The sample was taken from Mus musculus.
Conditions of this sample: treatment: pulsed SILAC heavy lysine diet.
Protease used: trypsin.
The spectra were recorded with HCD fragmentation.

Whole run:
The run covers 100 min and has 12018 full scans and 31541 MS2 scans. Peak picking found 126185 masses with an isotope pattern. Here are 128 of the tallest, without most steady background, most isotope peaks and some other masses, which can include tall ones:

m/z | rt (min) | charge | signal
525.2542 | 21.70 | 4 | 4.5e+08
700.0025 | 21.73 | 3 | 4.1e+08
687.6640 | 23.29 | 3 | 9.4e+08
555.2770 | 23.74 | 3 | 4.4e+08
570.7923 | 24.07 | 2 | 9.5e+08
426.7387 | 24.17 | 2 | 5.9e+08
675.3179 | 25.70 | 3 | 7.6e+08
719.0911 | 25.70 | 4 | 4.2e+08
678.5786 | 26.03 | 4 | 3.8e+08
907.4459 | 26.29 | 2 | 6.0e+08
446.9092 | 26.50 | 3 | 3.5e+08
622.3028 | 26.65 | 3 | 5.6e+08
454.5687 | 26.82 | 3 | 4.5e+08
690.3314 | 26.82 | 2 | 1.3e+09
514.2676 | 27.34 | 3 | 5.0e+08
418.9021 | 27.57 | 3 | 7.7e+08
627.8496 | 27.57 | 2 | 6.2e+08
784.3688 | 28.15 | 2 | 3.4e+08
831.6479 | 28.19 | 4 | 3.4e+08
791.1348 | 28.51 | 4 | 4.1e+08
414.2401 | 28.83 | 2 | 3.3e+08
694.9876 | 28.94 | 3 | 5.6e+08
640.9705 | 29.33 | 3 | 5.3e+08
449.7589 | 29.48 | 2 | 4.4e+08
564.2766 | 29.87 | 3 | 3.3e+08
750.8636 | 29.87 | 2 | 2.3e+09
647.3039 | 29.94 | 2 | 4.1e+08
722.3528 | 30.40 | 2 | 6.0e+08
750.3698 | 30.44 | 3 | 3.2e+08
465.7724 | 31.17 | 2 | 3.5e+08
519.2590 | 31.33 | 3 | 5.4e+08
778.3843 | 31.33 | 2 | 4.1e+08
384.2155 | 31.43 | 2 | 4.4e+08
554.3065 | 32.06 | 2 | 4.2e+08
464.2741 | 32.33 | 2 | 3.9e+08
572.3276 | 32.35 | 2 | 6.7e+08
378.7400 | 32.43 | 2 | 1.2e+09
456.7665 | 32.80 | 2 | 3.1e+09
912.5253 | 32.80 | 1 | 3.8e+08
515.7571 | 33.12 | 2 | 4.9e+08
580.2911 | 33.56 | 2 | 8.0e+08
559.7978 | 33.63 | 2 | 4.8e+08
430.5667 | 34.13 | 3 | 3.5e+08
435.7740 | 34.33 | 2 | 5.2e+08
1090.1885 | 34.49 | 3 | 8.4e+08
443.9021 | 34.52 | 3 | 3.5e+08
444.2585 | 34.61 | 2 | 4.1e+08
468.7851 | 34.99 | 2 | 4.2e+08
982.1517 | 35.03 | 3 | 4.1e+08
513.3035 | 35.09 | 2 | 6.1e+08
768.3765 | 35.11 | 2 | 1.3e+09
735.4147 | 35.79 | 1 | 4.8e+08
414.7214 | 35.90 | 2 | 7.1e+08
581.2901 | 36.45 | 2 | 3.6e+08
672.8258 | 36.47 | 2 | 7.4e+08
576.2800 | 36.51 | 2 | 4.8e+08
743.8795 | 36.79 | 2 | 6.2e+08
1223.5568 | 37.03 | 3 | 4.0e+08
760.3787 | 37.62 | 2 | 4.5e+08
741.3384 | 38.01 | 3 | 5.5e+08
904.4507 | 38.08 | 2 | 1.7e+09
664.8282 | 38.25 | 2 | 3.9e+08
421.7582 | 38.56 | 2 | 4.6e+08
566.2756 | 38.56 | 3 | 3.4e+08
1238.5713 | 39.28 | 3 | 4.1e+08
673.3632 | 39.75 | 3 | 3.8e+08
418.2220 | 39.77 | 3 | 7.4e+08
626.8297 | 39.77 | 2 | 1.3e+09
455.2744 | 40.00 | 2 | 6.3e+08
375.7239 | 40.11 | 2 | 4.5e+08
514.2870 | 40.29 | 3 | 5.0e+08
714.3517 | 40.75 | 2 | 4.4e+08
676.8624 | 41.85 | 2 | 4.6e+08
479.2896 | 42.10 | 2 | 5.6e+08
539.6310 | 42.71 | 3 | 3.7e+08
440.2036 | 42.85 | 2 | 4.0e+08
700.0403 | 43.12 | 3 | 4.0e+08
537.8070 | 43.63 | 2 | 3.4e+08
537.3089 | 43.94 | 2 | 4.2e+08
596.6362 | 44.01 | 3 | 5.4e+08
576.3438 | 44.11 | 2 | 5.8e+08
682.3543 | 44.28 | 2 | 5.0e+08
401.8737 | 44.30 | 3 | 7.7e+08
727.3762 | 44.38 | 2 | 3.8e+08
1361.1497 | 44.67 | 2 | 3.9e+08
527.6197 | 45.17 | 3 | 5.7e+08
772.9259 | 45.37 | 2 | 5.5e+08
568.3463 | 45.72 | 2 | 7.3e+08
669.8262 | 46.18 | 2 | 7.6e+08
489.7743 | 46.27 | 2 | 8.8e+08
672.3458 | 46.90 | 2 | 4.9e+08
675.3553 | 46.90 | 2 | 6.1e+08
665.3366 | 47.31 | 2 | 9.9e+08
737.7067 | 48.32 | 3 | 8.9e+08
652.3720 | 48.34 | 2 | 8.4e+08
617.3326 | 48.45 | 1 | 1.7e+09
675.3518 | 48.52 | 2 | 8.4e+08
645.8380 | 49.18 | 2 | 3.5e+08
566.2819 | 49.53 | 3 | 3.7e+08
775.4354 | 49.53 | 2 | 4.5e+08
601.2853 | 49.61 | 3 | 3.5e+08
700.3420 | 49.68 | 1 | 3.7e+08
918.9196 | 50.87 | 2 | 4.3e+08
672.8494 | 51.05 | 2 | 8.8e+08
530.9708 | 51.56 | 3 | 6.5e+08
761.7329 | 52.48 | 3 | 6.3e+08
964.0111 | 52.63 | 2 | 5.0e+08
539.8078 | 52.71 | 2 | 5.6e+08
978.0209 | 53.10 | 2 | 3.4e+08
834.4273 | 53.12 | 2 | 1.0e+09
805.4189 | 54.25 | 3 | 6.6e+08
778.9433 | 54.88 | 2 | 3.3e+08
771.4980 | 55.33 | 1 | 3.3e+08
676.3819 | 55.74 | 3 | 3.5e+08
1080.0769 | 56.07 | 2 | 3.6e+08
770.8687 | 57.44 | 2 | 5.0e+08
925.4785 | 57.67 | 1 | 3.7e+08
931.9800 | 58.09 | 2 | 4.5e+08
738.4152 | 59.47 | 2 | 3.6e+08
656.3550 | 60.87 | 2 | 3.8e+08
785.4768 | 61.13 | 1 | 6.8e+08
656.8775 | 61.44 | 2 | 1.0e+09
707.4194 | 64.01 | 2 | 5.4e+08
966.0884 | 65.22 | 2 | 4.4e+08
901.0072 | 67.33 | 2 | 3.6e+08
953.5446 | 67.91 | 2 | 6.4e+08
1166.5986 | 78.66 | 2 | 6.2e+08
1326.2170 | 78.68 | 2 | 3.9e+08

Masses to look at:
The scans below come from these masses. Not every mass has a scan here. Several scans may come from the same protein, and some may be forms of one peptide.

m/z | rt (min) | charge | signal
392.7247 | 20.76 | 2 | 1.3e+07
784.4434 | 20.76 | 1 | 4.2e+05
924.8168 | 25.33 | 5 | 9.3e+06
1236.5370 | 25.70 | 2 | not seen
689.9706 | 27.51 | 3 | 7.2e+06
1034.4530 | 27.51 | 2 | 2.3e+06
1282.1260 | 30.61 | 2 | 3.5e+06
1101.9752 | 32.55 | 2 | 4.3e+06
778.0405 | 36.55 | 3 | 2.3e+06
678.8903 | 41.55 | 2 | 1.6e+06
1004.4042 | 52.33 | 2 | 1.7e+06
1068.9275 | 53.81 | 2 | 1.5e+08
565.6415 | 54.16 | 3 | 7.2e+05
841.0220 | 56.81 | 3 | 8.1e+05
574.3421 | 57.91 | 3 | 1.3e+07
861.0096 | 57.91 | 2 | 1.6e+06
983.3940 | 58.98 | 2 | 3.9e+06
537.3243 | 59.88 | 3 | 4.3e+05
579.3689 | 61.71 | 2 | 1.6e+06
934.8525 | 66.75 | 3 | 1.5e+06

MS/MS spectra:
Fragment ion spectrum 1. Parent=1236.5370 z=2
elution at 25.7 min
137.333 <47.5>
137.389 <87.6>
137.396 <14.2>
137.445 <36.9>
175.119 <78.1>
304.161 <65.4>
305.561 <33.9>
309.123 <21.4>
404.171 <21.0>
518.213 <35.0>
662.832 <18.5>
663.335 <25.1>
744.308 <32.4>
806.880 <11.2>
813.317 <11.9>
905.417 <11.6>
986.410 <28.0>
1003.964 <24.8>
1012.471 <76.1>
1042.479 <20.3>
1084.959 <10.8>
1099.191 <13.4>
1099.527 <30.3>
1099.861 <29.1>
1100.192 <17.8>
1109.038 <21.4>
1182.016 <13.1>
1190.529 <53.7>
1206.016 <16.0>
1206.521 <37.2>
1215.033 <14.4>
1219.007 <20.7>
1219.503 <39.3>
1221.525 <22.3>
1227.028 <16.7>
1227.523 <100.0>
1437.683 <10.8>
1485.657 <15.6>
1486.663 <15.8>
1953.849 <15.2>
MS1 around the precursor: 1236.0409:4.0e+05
Peptide candidates: {"SC(+57.02)RNPEQNPC(+57.02)SVHAQC(+57.02)IEER with an M+1 precursor": "probable"}
Annotation:
137.333 <47.5> ?
137.389 <87.6> ?
137.396 <14.2> ?
137.445 <36.9> ?
175.119 <78.1> y(1)
304.161 <65.4> y(2)
305.561 <33.9> ?
309.123 <21.4> ?
404.171 <21.0> b(3)
518.213 <35.0> b(4)
662.832 <18.5> ?
663.335 <25.1> ?
744.308 <32.4> b(6)
806.880 <11.2> ?
813.317 <11.9> ?
905.417 <11.6> y(7)
986.410 <28.0> b(8)
1003.964 <24.8> ?
1012.471 <76.1> ?
1042.479 <20.3> y(8)
1084.959 <10.8> ?
1099.191 <13.4> ?
1099.527 <30.3> ?
1099.861 <29.1> ?
1100.192 <17.8> ?
1109.038 <21.4> ?
1182.016 <13.1> ?
1190.529 <53.7> ?
1206.016 <16.0> ?
1206.521 <37.2> ?
1215.033 <14.4> ?
1219.007 <20.7> ?
1219.503 <39.3> ?
1221.525 <22.3> ?
1227.028 <16.7> parent-H2O++
1227.523 <100.0> parent-NH3++
1437.683 <10.8> ?
1485.657 <15.6> y(12)
1486.663 <15.8> y(12) isotope
1953.849 <15.2> y(16)

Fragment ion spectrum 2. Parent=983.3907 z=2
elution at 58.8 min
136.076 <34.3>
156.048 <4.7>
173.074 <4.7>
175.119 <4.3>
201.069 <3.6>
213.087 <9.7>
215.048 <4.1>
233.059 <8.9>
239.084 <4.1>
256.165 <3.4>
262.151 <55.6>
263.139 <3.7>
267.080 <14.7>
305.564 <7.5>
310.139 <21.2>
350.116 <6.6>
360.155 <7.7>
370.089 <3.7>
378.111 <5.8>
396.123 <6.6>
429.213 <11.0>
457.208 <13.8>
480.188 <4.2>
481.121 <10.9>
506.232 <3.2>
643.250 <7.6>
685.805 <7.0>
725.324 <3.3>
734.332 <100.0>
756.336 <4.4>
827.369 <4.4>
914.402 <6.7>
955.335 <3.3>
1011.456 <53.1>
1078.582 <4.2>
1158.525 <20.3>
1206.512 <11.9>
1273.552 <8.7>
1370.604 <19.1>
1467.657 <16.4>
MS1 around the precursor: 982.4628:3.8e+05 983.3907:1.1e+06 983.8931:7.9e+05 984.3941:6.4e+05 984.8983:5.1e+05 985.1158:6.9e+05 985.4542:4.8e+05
Peptide candidates: {"ECYCPPDFPSALYCDSR": "confident"}
Annotation:
136.076 <34.3> imm Y
156.048 <4.7> ?
173.074 <4.7> int. CP-CO
175.119 <4.3> y(1)
201.069 <3.6> int. CP
213.087 <9.7> int. PD
215.048 <4.1> b(2)-H2O
233.059 <8.9> b(2)
239.084 <4.1> int. CY-CO
256.165 <3.4> ?
262.151 <55.6> y(2)
263.139 <3.7> ?
267.080 <14.7> int. CY
305.564 <7.5> ?
310.139 <21.2> int. PPD
350.116 <6.6> ?
360.155 <7.7> y(3)-NH3
370.089 <3.7> int. CYC
378.111 <5.8> b(3)-H2O
396.123 <6.6> b(3)
429.213 <11.0> ?
457.208 <13.8> int. PPDF
480.188 <4.2> y(4)
481.121 <10.9> b(4)-H2O
506.232 <3.2> y(9)++
643.250 <7.6> y(5)
685.805 <7.0> y(12)++
725.324 <3.3> y(13)-H2O++
734.332 <100.0> y(13)++
756.336 <4.4> y(6)
827.369 <4.4> y(7)
914.402 <6.7> y(8)
955.335 <3.3> b(8)
1011.456 <53.1> y(9)
1078.582 <4.2> ?
1158.525 <20.3> y(10)
1206.512 <11.9> ?
1273.552 <8.7> y(11)
1370.604 <19.1> y(12)
1467.657 <16.4> y(13)

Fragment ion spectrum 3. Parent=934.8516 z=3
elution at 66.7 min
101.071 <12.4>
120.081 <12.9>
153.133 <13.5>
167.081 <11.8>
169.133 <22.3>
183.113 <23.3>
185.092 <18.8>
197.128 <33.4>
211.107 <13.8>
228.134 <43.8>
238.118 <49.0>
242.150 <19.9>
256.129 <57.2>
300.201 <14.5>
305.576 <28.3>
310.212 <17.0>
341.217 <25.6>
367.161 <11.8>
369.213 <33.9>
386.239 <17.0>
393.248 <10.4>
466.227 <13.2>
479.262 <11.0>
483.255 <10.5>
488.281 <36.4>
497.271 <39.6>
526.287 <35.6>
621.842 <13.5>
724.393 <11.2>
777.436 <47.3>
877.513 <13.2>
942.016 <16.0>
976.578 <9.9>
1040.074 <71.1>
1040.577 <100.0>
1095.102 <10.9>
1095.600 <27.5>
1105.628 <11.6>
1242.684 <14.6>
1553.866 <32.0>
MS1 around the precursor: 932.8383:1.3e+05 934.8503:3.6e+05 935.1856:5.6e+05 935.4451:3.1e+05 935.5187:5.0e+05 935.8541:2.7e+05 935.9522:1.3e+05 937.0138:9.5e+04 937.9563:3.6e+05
Peptide candidates: {"LNPSALQPVLTDPTLHEVYLISTFK(+6.02)": "confident"}
Annotation:
101.071 <12.4> imm Q
120.081 <12.9> imm F
153.133 <13.5> y(1)
167.081 <11.8> int. PS-H2O
169.133 <22.3> int. PV-CO
183.113 <23.3> ?
185.092 <18.8> int. PS
197.128 <33.4> int. PV
211.107 <13.8> b(2)-NH3
228.134 <43.8> b(2)
238.118 <49.0> int. PSA-H2O
242.150 <19.9> int. LQ
256.129 <57.2> int. PSA
300.201 <14.5> y(2)
305.576 <28.3> ?
310.212 <17.0> int. PVL
341.217 <25.6> ?
367.161 <11.8> ?
369.213 <33.9> int. PSAL
386.239 <17.0> ?
393.248 <10.4> ?
466.227 <13.2> b(5)-NH3
479.262 <11.0> int. LHEV
483.255 <10.5> b(5)
488.281 <36.4> y(4)
497.271 <39.6> int. PSALQ
526.287 <35.6> int. PVLTD
621.842 <13.5> y(10)++
724.393 <11.2> b(7)
777.436 <47.3> y(13)++
877.513 <13.2> y(7)
942.016 <16.0> y(16)++
976.578 <9.9> y(8)
1040.074 <71.1> y(18)++
1040.577 <100.0> y(18)++ isotope
1095.102 <10.9> y(19)-H2O++
1095.600 <27.5> y(19)-NH3++
1105.628 <11.6> y(9)
1242.684 <14.6> y(10)
1553.866 <32.0> y(13)

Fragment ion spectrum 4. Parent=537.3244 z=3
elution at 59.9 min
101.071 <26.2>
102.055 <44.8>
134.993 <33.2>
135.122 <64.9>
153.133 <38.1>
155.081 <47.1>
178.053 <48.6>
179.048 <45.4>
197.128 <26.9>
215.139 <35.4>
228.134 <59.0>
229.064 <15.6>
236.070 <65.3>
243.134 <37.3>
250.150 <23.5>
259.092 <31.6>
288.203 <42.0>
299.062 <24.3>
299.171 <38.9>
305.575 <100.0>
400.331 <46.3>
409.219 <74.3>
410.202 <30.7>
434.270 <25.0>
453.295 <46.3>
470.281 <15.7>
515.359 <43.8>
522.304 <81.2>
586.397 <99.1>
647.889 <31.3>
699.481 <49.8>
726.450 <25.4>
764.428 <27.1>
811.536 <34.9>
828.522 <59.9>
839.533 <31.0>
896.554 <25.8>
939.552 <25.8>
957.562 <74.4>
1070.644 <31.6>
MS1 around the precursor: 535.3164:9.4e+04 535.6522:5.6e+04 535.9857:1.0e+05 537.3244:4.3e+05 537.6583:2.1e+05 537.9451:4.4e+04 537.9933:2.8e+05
Peptide candidates: {"QAVQILEELADK(+6.02)LK(+6.02)": "confident"}
Annotation:
101.071 <26.2> a(1)
102.055 <44.8> imm E
134.993 <33.2> ?
135.122 <64.9> y(1)-H2O
153.133 <38.1> y(1)
155.081 <47.1> ?
178.053 <48.6> ?
179.048 <45.4> ?
197.128 <26.9> ?
215.139 <35.4> int. LE-CO
228.134 <59.0> int. VQ
229.064 <15.6> ?
236.070 <65.3> ?
243.134 <37.3> int. LE
250.150 <23.5> int. DK(+6.02)
259.092 <31.6> int. EE
288.203 <42.0> ?
299.062 <24.3> ?
299.171 <38.9> b(3)
305.575 <100.0> ?
400.331 <46.3> y(3)
409.219 <74.3> b(4)-H2O
410.202 <30.7> b(4)-NH3
434.270 <25.0> int. LADK(+6.02)
453.295 <46.3> ?
470.281 <15.7> y(8)-H2O++
515.359 <43.8> y(4)
522.304 <81.2> b(5)-H2O
586.397 <99.1> y(5)
647.889 <31.3> y(11)-NH3++
699.481 <49.8> y(6)
726.450 <25.4> ?
764.428 <27.1> b(7)-H2O
811.536 <34.9> ?
828.522 <59.9> y(7)
839.533 <31.0> ?
896.554 <25.8> ?
939.552 <25.8> y(8)-H2O
957.562 <74.4> y(8)
1070.644 <31.6> y(9)

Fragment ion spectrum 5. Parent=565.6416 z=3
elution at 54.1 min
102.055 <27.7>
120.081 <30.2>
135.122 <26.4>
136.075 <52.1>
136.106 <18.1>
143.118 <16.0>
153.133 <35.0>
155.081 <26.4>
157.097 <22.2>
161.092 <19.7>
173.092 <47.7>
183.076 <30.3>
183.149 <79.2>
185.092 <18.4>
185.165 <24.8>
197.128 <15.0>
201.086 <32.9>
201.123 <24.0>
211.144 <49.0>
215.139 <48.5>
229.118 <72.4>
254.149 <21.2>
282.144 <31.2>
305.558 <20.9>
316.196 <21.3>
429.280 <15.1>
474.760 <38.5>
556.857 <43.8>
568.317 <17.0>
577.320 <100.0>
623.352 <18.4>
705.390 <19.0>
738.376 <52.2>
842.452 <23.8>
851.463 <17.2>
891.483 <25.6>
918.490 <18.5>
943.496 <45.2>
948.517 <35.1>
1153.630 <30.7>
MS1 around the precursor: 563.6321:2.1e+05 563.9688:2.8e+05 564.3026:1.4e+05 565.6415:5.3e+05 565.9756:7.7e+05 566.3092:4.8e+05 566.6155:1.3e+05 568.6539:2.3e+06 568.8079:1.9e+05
Peptide candidates: {"EAVELPLTHFELYK(+6.02)": "confident"}
Annotation:
102.055 <27.7> a(1)
120.081 <30.2> imm F
135.122 <26.4> y(1)-H2O
136.075 <52.1> imm Y
136.106 <18.1> y(1)-NH3
143.118 <16.0> ?
153.133 <35.0> y(1)
155.081 <26.4> ?
157.097 <22.2> ?
161.092 <19.7> ?
173.092 <47.7> a(2)
183.076 <30.3> b(2)-H2O
183.149 <79.2> int. LP-CO
185.092 <18.4> ?
185.165 <24.8> ?
197.128 <15.0> int. LT-H2O
201.086 <32.9> b(2)
201.123 <24.0> int. VE-CO
211.144 <49.0> int. LP
215.139 <48.5> int. LT
229.118 <72.4> int. VE
254.149 <21.2> ?
282.144 <31.2> b(3)-H2O
305.558 <20.9> ?
316.196 <21.3> y(2)
429.280 <15.1> y(3)
474.760 <38.5> ?
556.857 <43.8> ?
568.317 <17.0> y(9)-H2O++
577.320 <100.0> y(9)++
623.352 <18.4> ?
705.390 <19.0> y(5)
738.376 <52.2> ?
842.452 <23.8> y(6)
851.463 <17.2> ?
891.483 <25.6> ?
918.490 <18.5> ?
943.496 <45.2> y(7)
948.517 <35.1> ?
1153.630 <30.7> y(9)

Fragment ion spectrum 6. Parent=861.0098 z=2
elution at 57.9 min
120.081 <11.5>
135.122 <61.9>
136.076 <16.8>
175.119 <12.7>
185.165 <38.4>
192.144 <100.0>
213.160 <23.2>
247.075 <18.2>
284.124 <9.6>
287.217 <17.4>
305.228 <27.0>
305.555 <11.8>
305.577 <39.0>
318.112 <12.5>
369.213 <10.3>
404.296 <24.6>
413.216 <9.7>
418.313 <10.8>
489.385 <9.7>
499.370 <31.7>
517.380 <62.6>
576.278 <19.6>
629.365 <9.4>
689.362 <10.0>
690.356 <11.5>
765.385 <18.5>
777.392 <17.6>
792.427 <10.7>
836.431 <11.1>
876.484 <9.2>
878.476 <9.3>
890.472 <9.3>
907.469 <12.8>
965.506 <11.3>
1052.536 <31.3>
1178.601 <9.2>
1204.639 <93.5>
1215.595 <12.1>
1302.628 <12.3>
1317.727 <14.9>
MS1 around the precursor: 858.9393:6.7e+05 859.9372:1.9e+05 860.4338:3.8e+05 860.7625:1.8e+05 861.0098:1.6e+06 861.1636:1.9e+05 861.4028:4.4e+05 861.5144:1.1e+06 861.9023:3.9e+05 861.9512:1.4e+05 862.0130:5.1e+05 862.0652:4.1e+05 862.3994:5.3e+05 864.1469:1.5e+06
Peptide candidates: {"VLGK(+6.02)LPSLAFLYMEK(+6.02)": "confident"}
Annotation:
120.081 <11.5> imm F
135.122 <61.9> y(1)-H2O
136.076 <16.8> imm Y
175.119 <12.7> ?
185.165 <38.4> a(2)
192.144 <100.0> int. GK(+6.02)
213.160 <23.2> b(2)
247.075 <18.2> ?
284.124 <9.6> ?
287.217 <17.4> ?
305.228 <27.0> int. LGK(+6.02)
305.555 <11.8> ?
305.577 <39.0> ?
318.112 <12.5> ?
369.213 <10.3> int. PSLA
404.296 <24.6> b(4)
413.216 <9.7> y(3)
418.313 <10.8> int. LGK(+6.02)L
489.385 <9.7> a(5)
499.370 <31.7> b(5)-H2O
517.380 <62.6> b(5)
576.278 <19.6> y(4)
629.365 <9.4> int. PSLAFL
689.362 <10.0> y(5)
690.356 <11.5> ?
765.385 <18.5> ?
777.392 <17.6> ?
792.427 <10.7> ?
836.431 <11.1> y(6)
876.484 <9.2> ?
878.476 <9.3> ?
890.472 <9.3> ?
907.469 <12.8> y(7)
965.506 <11.3> ?
1052.536 <31.3> ?
1178.601 <9.2> ?
1204.639 <93.5> y(10)
1215.595 <12.1> ?
1302.628 <12.3> ?
1317.727 <14.9> y(11)

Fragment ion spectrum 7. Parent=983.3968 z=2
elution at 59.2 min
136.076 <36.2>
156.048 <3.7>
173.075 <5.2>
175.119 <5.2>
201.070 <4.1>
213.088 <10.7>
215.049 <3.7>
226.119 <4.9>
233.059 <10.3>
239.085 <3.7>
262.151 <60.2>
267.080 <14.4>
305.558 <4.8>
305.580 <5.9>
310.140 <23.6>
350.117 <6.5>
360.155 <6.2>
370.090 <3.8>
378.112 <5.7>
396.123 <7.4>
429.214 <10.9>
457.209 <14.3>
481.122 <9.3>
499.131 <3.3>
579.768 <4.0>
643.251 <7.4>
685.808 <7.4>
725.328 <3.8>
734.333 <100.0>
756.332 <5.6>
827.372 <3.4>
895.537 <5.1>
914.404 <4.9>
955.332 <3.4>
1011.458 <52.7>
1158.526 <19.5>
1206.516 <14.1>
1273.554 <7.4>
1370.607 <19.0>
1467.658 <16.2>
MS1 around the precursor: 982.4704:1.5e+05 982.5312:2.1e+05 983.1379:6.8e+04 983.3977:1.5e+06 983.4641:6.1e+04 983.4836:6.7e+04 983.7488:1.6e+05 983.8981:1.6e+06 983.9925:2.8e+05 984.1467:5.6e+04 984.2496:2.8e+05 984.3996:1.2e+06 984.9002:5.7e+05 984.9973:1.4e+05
Same precursor as scan 2 and at about the same time. The peaks in common include scan 2's y(8), y(9), y(10), y(11), y(12), y(12)++, y(13) and y(13)++.
Peptide candidates: {"ECYCPPDFPSALYCDSR": "confident"}
Annotation:
136.076 <36.2> imm Y
156.048 <3.7> ?
173.075 <5.2> int. CP-CO
175.119 <5.2> y(1)
201.070 <4.1> int. CP
213.088 <10.7> int. PD
215.049 <3.7> b(2)-H2O
226.119 <4.9> ?
233.059 <10.3> b(2)
239.085 <3.7> int. CY-CO
262.151 <60.2> y(2)
267.080 <14.4> int. CY
305.558 <4.8> ?
305.580 <5.9> ?
310.140 <23.6> int. PPD
350.117 <6.5> ?
360.155 <6.2> y(3)-NH3
370.090 <3.8> int. CYC
378.112 <5.7> b(3)-H2O
396.123 <7.4> b(3)
429.214 <10.9> ?
457.209 <14.3> int. PPDF
481.122 <9.3> b(4)-H2O
499.131 <3.3> b(4)
579.768 <4.0> y(10)++
643.251 <7.4> y(5)
685.808 <7.4> y(12)++
725.328 <3.8> y(13)-H2O++
734.333 <100.0> y(13)++
756.332 <5.6> y(6)
827.372 <3.4> y(7)
895.537 <5.1> ?
914.404 <4.9> y(8)
955.332 <3.4> b(8)
1011.458 <52.7> y(9)
1158.526 <19.5> y(10)
1206.516 <14.1> ?
1273.554 <7.4> y(11)
1370.607 <19.0> y(12)
1467.658 <16.2> y(13)

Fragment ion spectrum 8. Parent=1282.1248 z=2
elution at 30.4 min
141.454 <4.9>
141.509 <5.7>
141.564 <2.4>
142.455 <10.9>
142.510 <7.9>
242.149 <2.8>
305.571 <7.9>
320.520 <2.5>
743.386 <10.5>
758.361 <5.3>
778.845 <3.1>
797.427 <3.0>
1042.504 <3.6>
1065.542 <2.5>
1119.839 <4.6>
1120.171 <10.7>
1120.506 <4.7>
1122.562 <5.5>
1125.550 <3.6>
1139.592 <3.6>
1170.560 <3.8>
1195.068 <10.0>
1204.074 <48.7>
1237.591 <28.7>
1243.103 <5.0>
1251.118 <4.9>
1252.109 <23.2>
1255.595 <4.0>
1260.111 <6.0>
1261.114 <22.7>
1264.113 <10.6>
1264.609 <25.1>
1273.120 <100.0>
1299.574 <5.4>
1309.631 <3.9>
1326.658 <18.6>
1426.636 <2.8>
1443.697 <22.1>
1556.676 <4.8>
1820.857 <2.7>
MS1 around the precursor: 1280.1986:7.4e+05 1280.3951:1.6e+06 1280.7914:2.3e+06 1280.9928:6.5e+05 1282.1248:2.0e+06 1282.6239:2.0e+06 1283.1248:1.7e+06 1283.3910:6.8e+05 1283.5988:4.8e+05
Peptide candidates: {"GSTGPAGIRGPNGDAGRP(+15.99)GEP(+15.99)GLMGPR": "unlikely"}
Annotation:
141.454 <4.9> ?
141.509 <5.7> ?
141.564 <2.4> ?
142.455 <10.9> ?
142.510 <7.9> ?
242.149 <2.8> int. AGI
305.571 <7.9> ?
320.520 <2.5> ?
743.386 <10.5> y(7)
758.361 <5.3> ?
778.845 <3.1> ?
797.427 <3.0> b(9)
1042.504 <3.6> y(10)
1065.542 <2.5> b(12)
1119.839 <4.6> ?
1120.171 <10.7> ?
1120.506 <4.7> ?
1122.562 <5.5> b(13)
1125.550 <3.6> ?
1139.592 <3.6> ?
1170.560 <3.8> ?
1195.068 <10.0> b(26)++
1204.074 <48.7> ?
1237.591 <28.7> b(14)
1243.103 <5.0> ?
1251.118 <4.9> ?
1252.109 <23.2> ?
1255.595 <4.0> ?
1260.111 <6.0> ?
1261.114 <22.7> ?
1264.113 <10.6> ?
1264.609 <25.1> ?
1273.120 <100.0> parent-H2O++
1299.574 <5.4> ?
1309.631 <3.9> y(13)-NH3
1326.658 <18.6> y(13)
1426.636 <2.8> ?
1443.697 <22.1> ?
1556.676 <4.8> ?
1820.857 <2.7> b(20)

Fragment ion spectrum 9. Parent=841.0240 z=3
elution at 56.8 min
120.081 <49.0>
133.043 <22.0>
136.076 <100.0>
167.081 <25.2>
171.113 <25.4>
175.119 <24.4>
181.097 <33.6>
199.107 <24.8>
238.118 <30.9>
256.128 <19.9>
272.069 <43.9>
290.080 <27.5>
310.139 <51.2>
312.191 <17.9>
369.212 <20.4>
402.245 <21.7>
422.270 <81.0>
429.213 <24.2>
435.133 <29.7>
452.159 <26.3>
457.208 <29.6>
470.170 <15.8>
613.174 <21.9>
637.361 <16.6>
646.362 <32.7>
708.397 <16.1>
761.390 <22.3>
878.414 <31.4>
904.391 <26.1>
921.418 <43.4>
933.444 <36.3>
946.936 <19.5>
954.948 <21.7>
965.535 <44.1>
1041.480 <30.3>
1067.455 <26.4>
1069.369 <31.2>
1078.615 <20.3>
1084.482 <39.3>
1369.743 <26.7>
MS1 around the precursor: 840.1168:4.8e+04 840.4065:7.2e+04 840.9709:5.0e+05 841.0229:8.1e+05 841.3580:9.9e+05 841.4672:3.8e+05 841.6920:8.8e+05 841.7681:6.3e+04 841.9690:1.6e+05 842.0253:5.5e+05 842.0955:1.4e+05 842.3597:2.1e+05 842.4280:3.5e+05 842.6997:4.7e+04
Peptide candidates: {"EC(+57.02)YC(+57.02)PPDFPSALYC(+57.02)DSR(+0.98)NLR": "possible"}
Annotation:
120.081 <49.0> imm F
133.043 <22.0> imm C(cam)
136.076 <100.0> imm Y
167.081 <25.2> ?
171.113 <25.4> ?
175.119 <24.4> y(1)
181.097 <33.6> ?
199.107 <24.8> ?
238.118 <30.9> int. PSA-H2O
256.128 <19.9> int. PSA
272.069 <43.9> b(2)-H2O
290.080 <27.5> b(2)
310.139 <51.2> int. PPD
312.191 <17.9> ?
369.212 <20.4> int. PSAL
402.245 <21.7> y(3)
422.270 <81.0> ?
429.213 <24.2> ?
435.133 <29.7> b(3)-H2O
452.159 <26.3> ?
457.208 <29.6> int. PPDF
470.170 <15.8> int. C(+57.02)PPD
613.174 <21.9> b(4)
637.361 <16.6> ?
646.362 <32.7> y(5)
708.397 <16.1> ?
761.390 <22.3> y(6)
878.414 <31.4> ?
904.391 <26.1> y(7)-NH3
921.418 <43.4> y(7)
933.444 <36.3> ?
946.936 <19.5> ?
954.948 <21.7> y(16)++
965.535 <44.1> ?
1041.480 <30.3> ?
1067.455 <26.4> y(8)-NH3
1069.369 <31.2> b(8)
1078.615 <20.3> ?
1084.482 <39.3> y(8)
1369.743 <26.7> ?

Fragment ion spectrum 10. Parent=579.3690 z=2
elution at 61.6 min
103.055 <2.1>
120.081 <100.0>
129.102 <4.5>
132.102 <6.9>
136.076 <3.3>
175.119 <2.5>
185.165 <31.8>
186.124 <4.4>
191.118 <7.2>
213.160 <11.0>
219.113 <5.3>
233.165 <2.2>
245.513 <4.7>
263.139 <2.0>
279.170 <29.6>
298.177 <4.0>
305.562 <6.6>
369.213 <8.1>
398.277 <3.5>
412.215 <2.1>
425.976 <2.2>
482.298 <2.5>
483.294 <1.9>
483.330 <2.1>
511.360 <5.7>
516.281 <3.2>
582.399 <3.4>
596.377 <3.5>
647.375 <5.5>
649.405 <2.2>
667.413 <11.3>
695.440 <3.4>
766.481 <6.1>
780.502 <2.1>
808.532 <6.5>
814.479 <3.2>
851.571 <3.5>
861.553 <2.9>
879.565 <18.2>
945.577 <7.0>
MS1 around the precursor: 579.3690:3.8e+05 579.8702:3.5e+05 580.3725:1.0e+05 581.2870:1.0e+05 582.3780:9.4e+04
Peptide candidates: {"VLGKLPSLAFL": "confident"}
Annotation:
103.055 <2.1> ?
120.081 <100.0> imm F
129.102 <4.5> ?
132.102 <6.9> y(1)
136.076 <3.3> ?
175.119 <2.5> ?
185.165 <31.8> a(2)
186.124 <4.4> int. GK
191.118 <7.2> int. AF-CO
213.160 <11.0> b(2)
219.113 <5.3> int. AF
233.165 <2.2> ?
245.513 <4.7> ?
263.139 <2.0> ?
279.170 <29.6> y(2)
298.177 <4.0> int. LPS
305.562 <6.6> ?
369.213 <8.1> int. PSLA
398.277 <3.5> b(4)
412.215 <2.1> ?
425.976 <2.2> ?
482.298 <2.5> ?
483.294 <1.9> ?
483.330 <2.1> ?
511.360 <5.7> b(5)
516.281 <3.2> int. PSLAF
582.399 <3.4> ?
596.377 <3.5> ?
647.375 <5.5> y(6)
649.405 <2.2> ?
667.413 <11.3> ?
695.440 <3.4> b(7)
766.481 <6.1> ?
780.502 <2.1> ?
808.532 <6.5> b(8)
814.479 <3.2> ?
851.571 <3.5> a(9)
861.553 <2.9> b(9)-H2O
879.565 <18.2> b(9)
945.577 <7.0> y(9)

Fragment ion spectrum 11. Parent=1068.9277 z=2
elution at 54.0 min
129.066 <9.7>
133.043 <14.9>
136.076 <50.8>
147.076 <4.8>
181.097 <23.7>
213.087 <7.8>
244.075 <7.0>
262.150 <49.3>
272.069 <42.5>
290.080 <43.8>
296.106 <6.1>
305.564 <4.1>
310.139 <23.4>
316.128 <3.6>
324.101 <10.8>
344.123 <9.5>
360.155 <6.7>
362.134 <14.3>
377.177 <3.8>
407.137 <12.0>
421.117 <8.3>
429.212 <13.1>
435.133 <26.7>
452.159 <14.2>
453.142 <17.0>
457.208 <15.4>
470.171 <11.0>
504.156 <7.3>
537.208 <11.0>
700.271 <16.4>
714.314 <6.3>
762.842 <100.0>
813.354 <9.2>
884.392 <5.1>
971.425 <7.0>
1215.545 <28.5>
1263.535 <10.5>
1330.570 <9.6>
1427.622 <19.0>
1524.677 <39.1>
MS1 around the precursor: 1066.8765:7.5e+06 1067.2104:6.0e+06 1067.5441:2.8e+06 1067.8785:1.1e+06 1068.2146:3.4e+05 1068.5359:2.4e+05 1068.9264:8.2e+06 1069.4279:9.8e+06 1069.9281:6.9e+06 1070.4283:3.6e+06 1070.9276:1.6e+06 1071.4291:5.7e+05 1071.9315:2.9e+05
Peptide candidates: {"EC(+57.02)YC(+57.02)PPDFPSALYC(+57.02)DSR": "confident"}
Annotation:
129.066 <9.7> ?
133.043 <14.9> imm C(cam)
136.076 <50.8> imm Y
147.076 <4.8> ?
181.097 <23.7> ?
213.087 <7.8> int. PD
244.075 <7.0> ?
262.150 <49.3> y(2)
272.069 <42.5> b(2)-H2O
290.080 <43.8> b(2)
296.106 <6.1> int. C(+57.02)Y-CO
305.564 <4.1> ?
310.139 <23.4> int. PPD
316.128 <3.6> ?
324.101 <10.8> int. C(+57.02)Y
344.123 <9.5> ?
360.155 <6.7> y(3)-NH3
362.134 <14.3> ?
377.177 <3.8> y(3)
407.137 <12.0> ?
421.117 <8.3> ?
429.212 <13.1> ?
435.133 <26.7> b(3)-H2O
452.159 <14.2> ?
453.142 <17.0> b(3)
457.208 <15.4> int. PPDF
470.171 <11.0> int. C(+57.02)PPD
504.156 <7.3> ?
537.208 <11.0> y(4)
700.271 <16.4> y(5)
714.314 <6.3> y(12)++
762.842 <100.0> y(13)++
813.354 <9.2> y(6)
884.392 <5.1> y(7)
971.425 <7.0> y(8)
1215.545 <28.5> y(10)
1263.535 <10.5> ?
1330.570 <9.6> y(11)
1427.622 <19.0> y(12)
1524.677 <39.1> y(13)

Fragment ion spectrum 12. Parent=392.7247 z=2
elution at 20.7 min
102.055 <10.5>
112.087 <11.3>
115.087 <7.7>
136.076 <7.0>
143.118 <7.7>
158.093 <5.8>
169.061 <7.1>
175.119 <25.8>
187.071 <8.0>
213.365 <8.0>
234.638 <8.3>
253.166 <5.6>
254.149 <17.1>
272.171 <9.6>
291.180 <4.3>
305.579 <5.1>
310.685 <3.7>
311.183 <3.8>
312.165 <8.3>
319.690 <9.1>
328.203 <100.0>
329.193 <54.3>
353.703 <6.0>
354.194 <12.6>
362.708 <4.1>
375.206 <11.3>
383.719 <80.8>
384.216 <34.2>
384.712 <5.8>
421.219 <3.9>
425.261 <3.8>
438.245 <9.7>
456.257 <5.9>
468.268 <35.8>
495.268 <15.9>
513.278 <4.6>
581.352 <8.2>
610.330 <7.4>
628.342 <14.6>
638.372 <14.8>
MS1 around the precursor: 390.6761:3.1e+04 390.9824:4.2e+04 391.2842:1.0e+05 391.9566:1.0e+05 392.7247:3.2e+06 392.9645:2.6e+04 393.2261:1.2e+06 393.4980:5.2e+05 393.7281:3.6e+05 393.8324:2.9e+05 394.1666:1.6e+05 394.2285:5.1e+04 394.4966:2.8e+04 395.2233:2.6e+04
Peptide candidates: {"EGIRGPR": "confident"}
Annotation:
102.055 <10.5> a(1)
112.087 <11.3> imm R-NH3
115.087 <7.7> ?
136.076 <7.0> ?
143.118 <7.7> ?
158.093 <5.8> y(1)-NH3
169.061 <7.1> b(2)-H2O
175.119 <25.8> y(1)
187.071 <8.0> b(2)
213.365 <8.0> ?
234.638 <8.3> y(4)-NH3++
253.166 <5.6> ?
254.149 <17.1> ?
272.171 <9.6> y(2)
291.180 <4.3> y(5)-NH3++
305.579 <5.1> ?
310.685 <3.7> ?
311.183 <3.8> y(3)-H2O
312.165 <8.3> y(3)-NH3
319.690 <9.1> y(6)-NH3++
328.203 <100.0> y(6)++
329.193 <54.3> y(3)
353.703 <6.0> ?
354.194 <12.6> ?
362.708 <4.1> ?
375.206 <11.3> ?
383.719 <80.8> parent-H2O++
384.216 <34.2> parent-H2O++ isotope
384.712 <5.8> parent-H2O++ 2nd isotope
421.219 <3.9> ?
425.261 <3.8> ?
438.245 <9.7> b(4)-H2O
456.257 <5.9> b(4)
468.268 <35.8> y(4)-NH3
495.268 <15.9> b(5)-H2O
513.278 <4.6> b(5)
581.352 <8.2> y(5)-NH3
610.330 <7.4> b(6)
628.342 <14.6> ?
638.372 <14.8> y(6)-NH3

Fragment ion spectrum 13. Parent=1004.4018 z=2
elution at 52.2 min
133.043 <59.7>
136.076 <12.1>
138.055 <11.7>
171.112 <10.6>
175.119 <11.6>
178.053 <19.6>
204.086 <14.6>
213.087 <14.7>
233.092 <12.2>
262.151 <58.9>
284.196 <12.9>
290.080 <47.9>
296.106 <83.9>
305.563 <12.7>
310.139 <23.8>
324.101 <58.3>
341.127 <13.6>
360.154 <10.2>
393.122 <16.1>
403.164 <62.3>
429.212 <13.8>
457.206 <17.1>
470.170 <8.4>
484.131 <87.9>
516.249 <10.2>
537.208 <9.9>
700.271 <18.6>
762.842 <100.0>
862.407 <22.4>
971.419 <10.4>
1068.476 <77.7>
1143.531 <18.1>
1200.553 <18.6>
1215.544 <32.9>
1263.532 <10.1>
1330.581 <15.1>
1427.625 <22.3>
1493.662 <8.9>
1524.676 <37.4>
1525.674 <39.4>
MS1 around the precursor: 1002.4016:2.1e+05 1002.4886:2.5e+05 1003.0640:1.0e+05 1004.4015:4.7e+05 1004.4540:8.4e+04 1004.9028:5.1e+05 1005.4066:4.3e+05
Against scan 11, the neutral mass is about 129.05 Da lighter. The peaks in common include scan 11's y(4), y(5), y(8), y(10), y(11), y(12), y(13) and y(13)++.
Peptide candidates: {"C(+57.02)YC(+57.02)PPDFPSALYC(+57.02)DSR": "confident"}
Annotation:
133.043 <59.7> a(1)
136.076 <12.1> imm Y
138.055 <11.7> ?
171.112 <10.6> ?
175.119 <11.6> y(1)
178.053 <19.6> ?
204.086 <14.6> ?
213.087 <14.7> int. PD
233.092 <12.2> ?
262.151 <58.9> y(2)
284.196 <12.9> ?
290.080 <47.9> ?
296.106 <83.9> a(2)
305.563 <12.7> ?
310.139 <23.8> int. PPD
324.101 <58.3> b(2)
341.127 <13.6> ?
360.154 <10.2> y(3)-NH3
393.122 <16.1> ?
403.164 <62.3> ?
429.212 <13.8> ?
457.206 <17.1> int. PPDF
470.170 <8.4> int. C(+57.02)PPD
484.131 <87.9> b(3)
516.249 <10.2> ?
537.208 <9.9> y(4)
700.271 <18.6> y(5)
762.842 <100.0> y(13)++
862.407 <22.4> ?
971.419 <10.4> y(8)
1068.476 <77.7> y(9)
1143.531 <18.1> ?
1200.553 <18.6> ?
1215.544 <32.9> y(10)
1263.532 <10.1> ?
1330.581 <15.1> y(11)
1427.625 <22.3> y(12)
1493.662 <8.9> ?
1524.676 <37.4> y(13)
1525.674 <39.4> y(13) isotope

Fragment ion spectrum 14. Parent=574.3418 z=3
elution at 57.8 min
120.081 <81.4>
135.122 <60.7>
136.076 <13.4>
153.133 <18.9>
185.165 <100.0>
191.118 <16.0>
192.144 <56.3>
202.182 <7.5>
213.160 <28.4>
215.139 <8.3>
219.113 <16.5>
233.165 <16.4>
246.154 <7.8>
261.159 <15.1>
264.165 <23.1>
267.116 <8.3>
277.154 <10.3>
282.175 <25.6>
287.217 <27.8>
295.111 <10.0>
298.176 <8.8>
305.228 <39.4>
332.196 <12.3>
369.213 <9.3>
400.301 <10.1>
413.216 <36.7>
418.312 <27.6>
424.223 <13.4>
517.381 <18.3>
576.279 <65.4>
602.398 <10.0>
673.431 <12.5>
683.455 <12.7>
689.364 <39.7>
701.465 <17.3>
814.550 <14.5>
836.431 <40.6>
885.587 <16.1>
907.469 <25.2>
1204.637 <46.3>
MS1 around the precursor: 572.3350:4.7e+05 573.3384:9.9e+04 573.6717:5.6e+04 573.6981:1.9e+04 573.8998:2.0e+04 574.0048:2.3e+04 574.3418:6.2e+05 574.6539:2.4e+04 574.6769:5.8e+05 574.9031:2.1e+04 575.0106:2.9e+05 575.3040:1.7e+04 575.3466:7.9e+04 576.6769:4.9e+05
Same neutral mass as scan 6, in a different charge state and at about the same time. The peaks in common include that scan's b(2), b(5), y(3), y(4), y(5), y(6), y(7) and y(10).
Peptide candidates: {"VLGK(+6.02)LPSLAFLYMEK(+6.02)": "confident"}
Annotation:
120.081 <81.4> imm F
135.122 <60.7> y(1)-H2O
136.076 <13.4> imm Y
153.133 <18.9> y(1)
185.165 <100.0> a(2)
191.118 <16.0> int. AF-CO
192.144 <56.3> int. GK(+6.02)
202.182 <7.5> ?
213.160 <28.4> b(2)
215.139 <8.3> ?
219.113 <16.5> int. AF
233.165 <16.4> int. FL-CO
246.154 <7.8> ?
261.159 <15.1> int. FL
264.165 <23.1> y(2)-H2O
267.116 <8.3> int. YM-CO
277.154 <10.3> int. LY
282.175 <25.6> y(2)
287.217 <27.8> ?
295.111 <10.0> int. YM
298.176 <8.8> int. LPS
305.228 <39.4> int. LGK(+6.02)
332.196 <12.3> int. LAF
369.213 <9.3> int. PSLA
400.301 <10.1> ?
413.216 <36.7> y(3)
418.312 <27.6> int. LGK(+6.02)L
424.223 <13.4> int. FLY
517.381 <18.3> b(5)
576.279 <65.4> y(4)
602.398 <10.0> ?
673.431 <12.5> ?
683.455 <12.7> b(7)-H2O
689.364 <39.7> y(5)
701.465 <17.3> b(7)
814.550 <14.5> b(8)
836.431 <40.6> y(6)
885.587 <16.1> b(9)
907.469 <25.2> y(7)
1204.637 <46.3> y(10)

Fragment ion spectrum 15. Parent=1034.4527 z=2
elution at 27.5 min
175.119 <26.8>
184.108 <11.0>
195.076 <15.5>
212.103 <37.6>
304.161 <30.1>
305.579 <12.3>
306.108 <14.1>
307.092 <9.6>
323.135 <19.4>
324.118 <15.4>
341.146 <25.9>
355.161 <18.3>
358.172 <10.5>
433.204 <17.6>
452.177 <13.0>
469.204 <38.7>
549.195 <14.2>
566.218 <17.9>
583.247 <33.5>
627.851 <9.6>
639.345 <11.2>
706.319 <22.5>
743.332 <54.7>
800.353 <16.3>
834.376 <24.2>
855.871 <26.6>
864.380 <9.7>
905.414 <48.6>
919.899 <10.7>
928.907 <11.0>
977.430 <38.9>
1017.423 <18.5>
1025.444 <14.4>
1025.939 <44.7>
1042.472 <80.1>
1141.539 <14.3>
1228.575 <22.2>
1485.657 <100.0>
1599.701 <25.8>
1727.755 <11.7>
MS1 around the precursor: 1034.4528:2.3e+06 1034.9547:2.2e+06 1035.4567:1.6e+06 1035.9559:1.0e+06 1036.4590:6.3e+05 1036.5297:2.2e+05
Peptide candidates: {"NPEQNPC(+57.02)SVHAQC(+57.02)IEER": "confident"}
Annotation:
175.119 <26.8> y(1)
184.108 <11.0> a(2)
195.076 <15.5> b(2)-NH3
212.103 <37.6> b(2)
304.161 <30.1> y(2)
305.579 <12.3> ?
306.108 <14.1> ?
307.092 <9.6> ?
323.135 <19.4> b(3)-H2O
324.118 <15.4> b(3)-NH3
341.146 <25.9> b(3)
355.161 <18.3> int. PEQ
358.172 <10.5> ?
433.204 <17.6> y(3)
452.177 <13.0> b(4)-NH3
469.204 <38.7> b(4)
549.195 <14.2> ?
566.218 <17.9> b(5)-NH3
583.247 <33.5> b(5)
627.851 <9.6> ?
639.345 <11.2> ?
706.319 <22.5> y(5)
743.332 <54.7> y(12)++
800.353 <16.3> y(13)++
834.376 <24.2> y(6)
855.871 <26.6> y(14)-NH3++
864.380 <9.7> y(14)++
905.414 <48.6> y(7)
919.899 <10.7> y(15)-H2O++
928.907 <11.0> y(15)++
977.430 <38.9> y(16)++
1017.423 <18.5> ?
1025.444 <14.4> parent-H2O++
1025.939 <44.7> parent-NH3++
1042.472 <80.1> y(8)
1141.539 <14.3> y(9)
1228.575 <22.2> y(10)
1485.657 <100.0> y(12)
1599.701 <25.8> y(13)
1727.755 <11.7> y(14)

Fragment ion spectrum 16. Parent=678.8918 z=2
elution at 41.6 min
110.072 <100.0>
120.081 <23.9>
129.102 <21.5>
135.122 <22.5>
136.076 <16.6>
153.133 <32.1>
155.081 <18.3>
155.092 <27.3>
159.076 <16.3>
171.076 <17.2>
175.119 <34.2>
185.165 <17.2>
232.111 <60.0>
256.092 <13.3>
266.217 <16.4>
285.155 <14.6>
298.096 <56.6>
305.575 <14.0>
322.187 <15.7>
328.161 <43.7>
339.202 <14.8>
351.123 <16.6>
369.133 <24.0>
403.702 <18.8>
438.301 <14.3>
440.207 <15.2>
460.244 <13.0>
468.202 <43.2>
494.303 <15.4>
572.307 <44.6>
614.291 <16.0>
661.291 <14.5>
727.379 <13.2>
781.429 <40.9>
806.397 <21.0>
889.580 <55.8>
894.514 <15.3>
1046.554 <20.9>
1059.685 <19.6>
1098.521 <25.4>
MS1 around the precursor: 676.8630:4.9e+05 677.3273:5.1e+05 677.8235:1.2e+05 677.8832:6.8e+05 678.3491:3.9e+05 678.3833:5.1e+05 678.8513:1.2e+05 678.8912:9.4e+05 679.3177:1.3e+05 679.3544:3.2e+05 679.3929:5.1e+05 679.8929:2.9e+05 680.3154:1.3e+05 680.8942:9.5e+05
Peptide candidates: {"HC(+57.02)AVPQLIATLK(+6.02)": "confident"}
Annotation:
110.072 <100.0> imm H
120.081 <23.9> ?
129.102 <21.5> ?
135.122 <22.5> y(1)-H2O
136.076 <16.6> ?
153.133 <32.1> y(1)
155.081 <18.3> ?
155.092 <27.3> ?
159.076 <16.3> ?
171.076 <17.2> ?
175.119 <34.2> ?
185.165 <17.2> ?
232.111 <60.0> ?
256.092 <13.3> ?
266.217 <16.4> y(2)
285.155 <14.6> ?
298.096 <56.6> b(2)
305.575 <14.0> ?
322.187 <15.7> ?
328.161 <43.7> ?
339.202 <14.8> int. PQL
351.123 <16.6> b(3)-H2O
369.133 <24.0> b(3)
403.702 <18.8> b(7)++
438.301 <14.3> y(4)
440.207 <15.2> a(4)
460.244 <13.0> b(8)++
468.202 <43.2> b(4)
494.303 <15.4> ?
572.307 <44.6> ?
614.291 <16.0> ?
661.291 <14.5> ?
727.379 <13.2> ?
781.429 <40.9> ?
806.397 <21.0> b(7)
889.580 <55.8> y(8)
894.514 <15.3> ?
1046.554 <20.9> ?
1059.685 <19.6> y(10)
1098.521 <25.4> ?

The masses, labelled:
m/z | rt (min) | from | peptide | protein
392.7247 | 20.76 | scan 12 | EGIRGPR | Col1a2
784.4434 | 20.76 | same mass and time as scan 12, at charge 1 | EGIRGPR | Col1a2
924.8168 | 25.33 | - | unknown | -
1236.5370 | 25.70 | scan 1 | SC(+57.02)RNPEQNPC(+57.02)SVHAQC(+57.02)IEER with an M+1 precursor | Thbs4
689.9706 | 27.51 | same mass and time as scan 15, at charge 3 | NPEQNPC(+57.02)SVHAQC(+57.02)IEER | Thbs4
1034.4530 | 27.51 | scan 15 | NPEQNPC(+57.02)SVHAQC(+57.02)IEER | Thbs4
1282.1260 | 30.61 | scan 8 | GSTGPAGIRGPNGDAGRP(+15.99)GEP(+15.99)GLMGPR (only a guess) | Col1a2, if the peptide is right
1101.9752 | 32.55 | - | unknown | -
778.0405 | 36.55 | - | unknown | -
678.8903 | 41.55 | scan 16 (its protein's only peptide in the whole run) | HC(+57.02)AVPQLIATLK(+6.02) | Pf4 (rests on one peptide)
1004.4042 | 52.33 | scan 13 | C(+57.02)YC(+57.02)PPDFPSALYC(+57.02)DSR | Prelp
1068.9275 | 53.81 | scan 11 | EC(+57.02)YC(+57.02)PPDFPSALYC(+57.02)DSR | Prelp
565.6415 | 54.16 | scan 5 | EAVELPLTHFELYK(+6.02) | Psmc4
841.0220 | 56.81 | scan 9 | EC(+57.02)YC(+57.02)PPDFPSALYC(+57.02)DSR(+0.98)NLR (only a guess) | Prelp, if the peptide is right
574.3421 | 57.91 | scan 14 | VLGK(+6.02)LPSLAFLYMEK(+6.02) | Prelp
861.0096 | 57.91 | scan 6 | VLGK(+6.02)LPSLAFLYMEK(+6.02) | Prelp
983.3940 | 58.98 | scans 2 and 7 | ECYCPPDFPSALYCDSR | Prelp
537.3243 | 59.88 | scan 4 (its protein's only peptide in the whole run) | QAVQILEELADK(+6.02)LK(+6.02) | Sh3gl1 (rests on one peptide)
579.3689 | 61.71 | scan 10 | VLGKLPSLAFL | Prelp
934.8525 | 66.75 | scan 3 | LNPSALQPVLTDPTLHEVYLISTFK(+6.02) | Thbs4

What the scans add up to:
- Scans 1, 3 and 15: 3 peptides of Thrombospondin-4 (Thbs4, Q9Z1T2). These scans cover residues 43-67 and 425-444 of its 963 residues.
- Scans 2, 6, 7, 10, 11, 13 and 14: 4 peptides of Prolargin (Prelp, Q9JK53). These scans cover residues 72-88 and 141-155 of its 378 residues. Scan 9 may belong here too.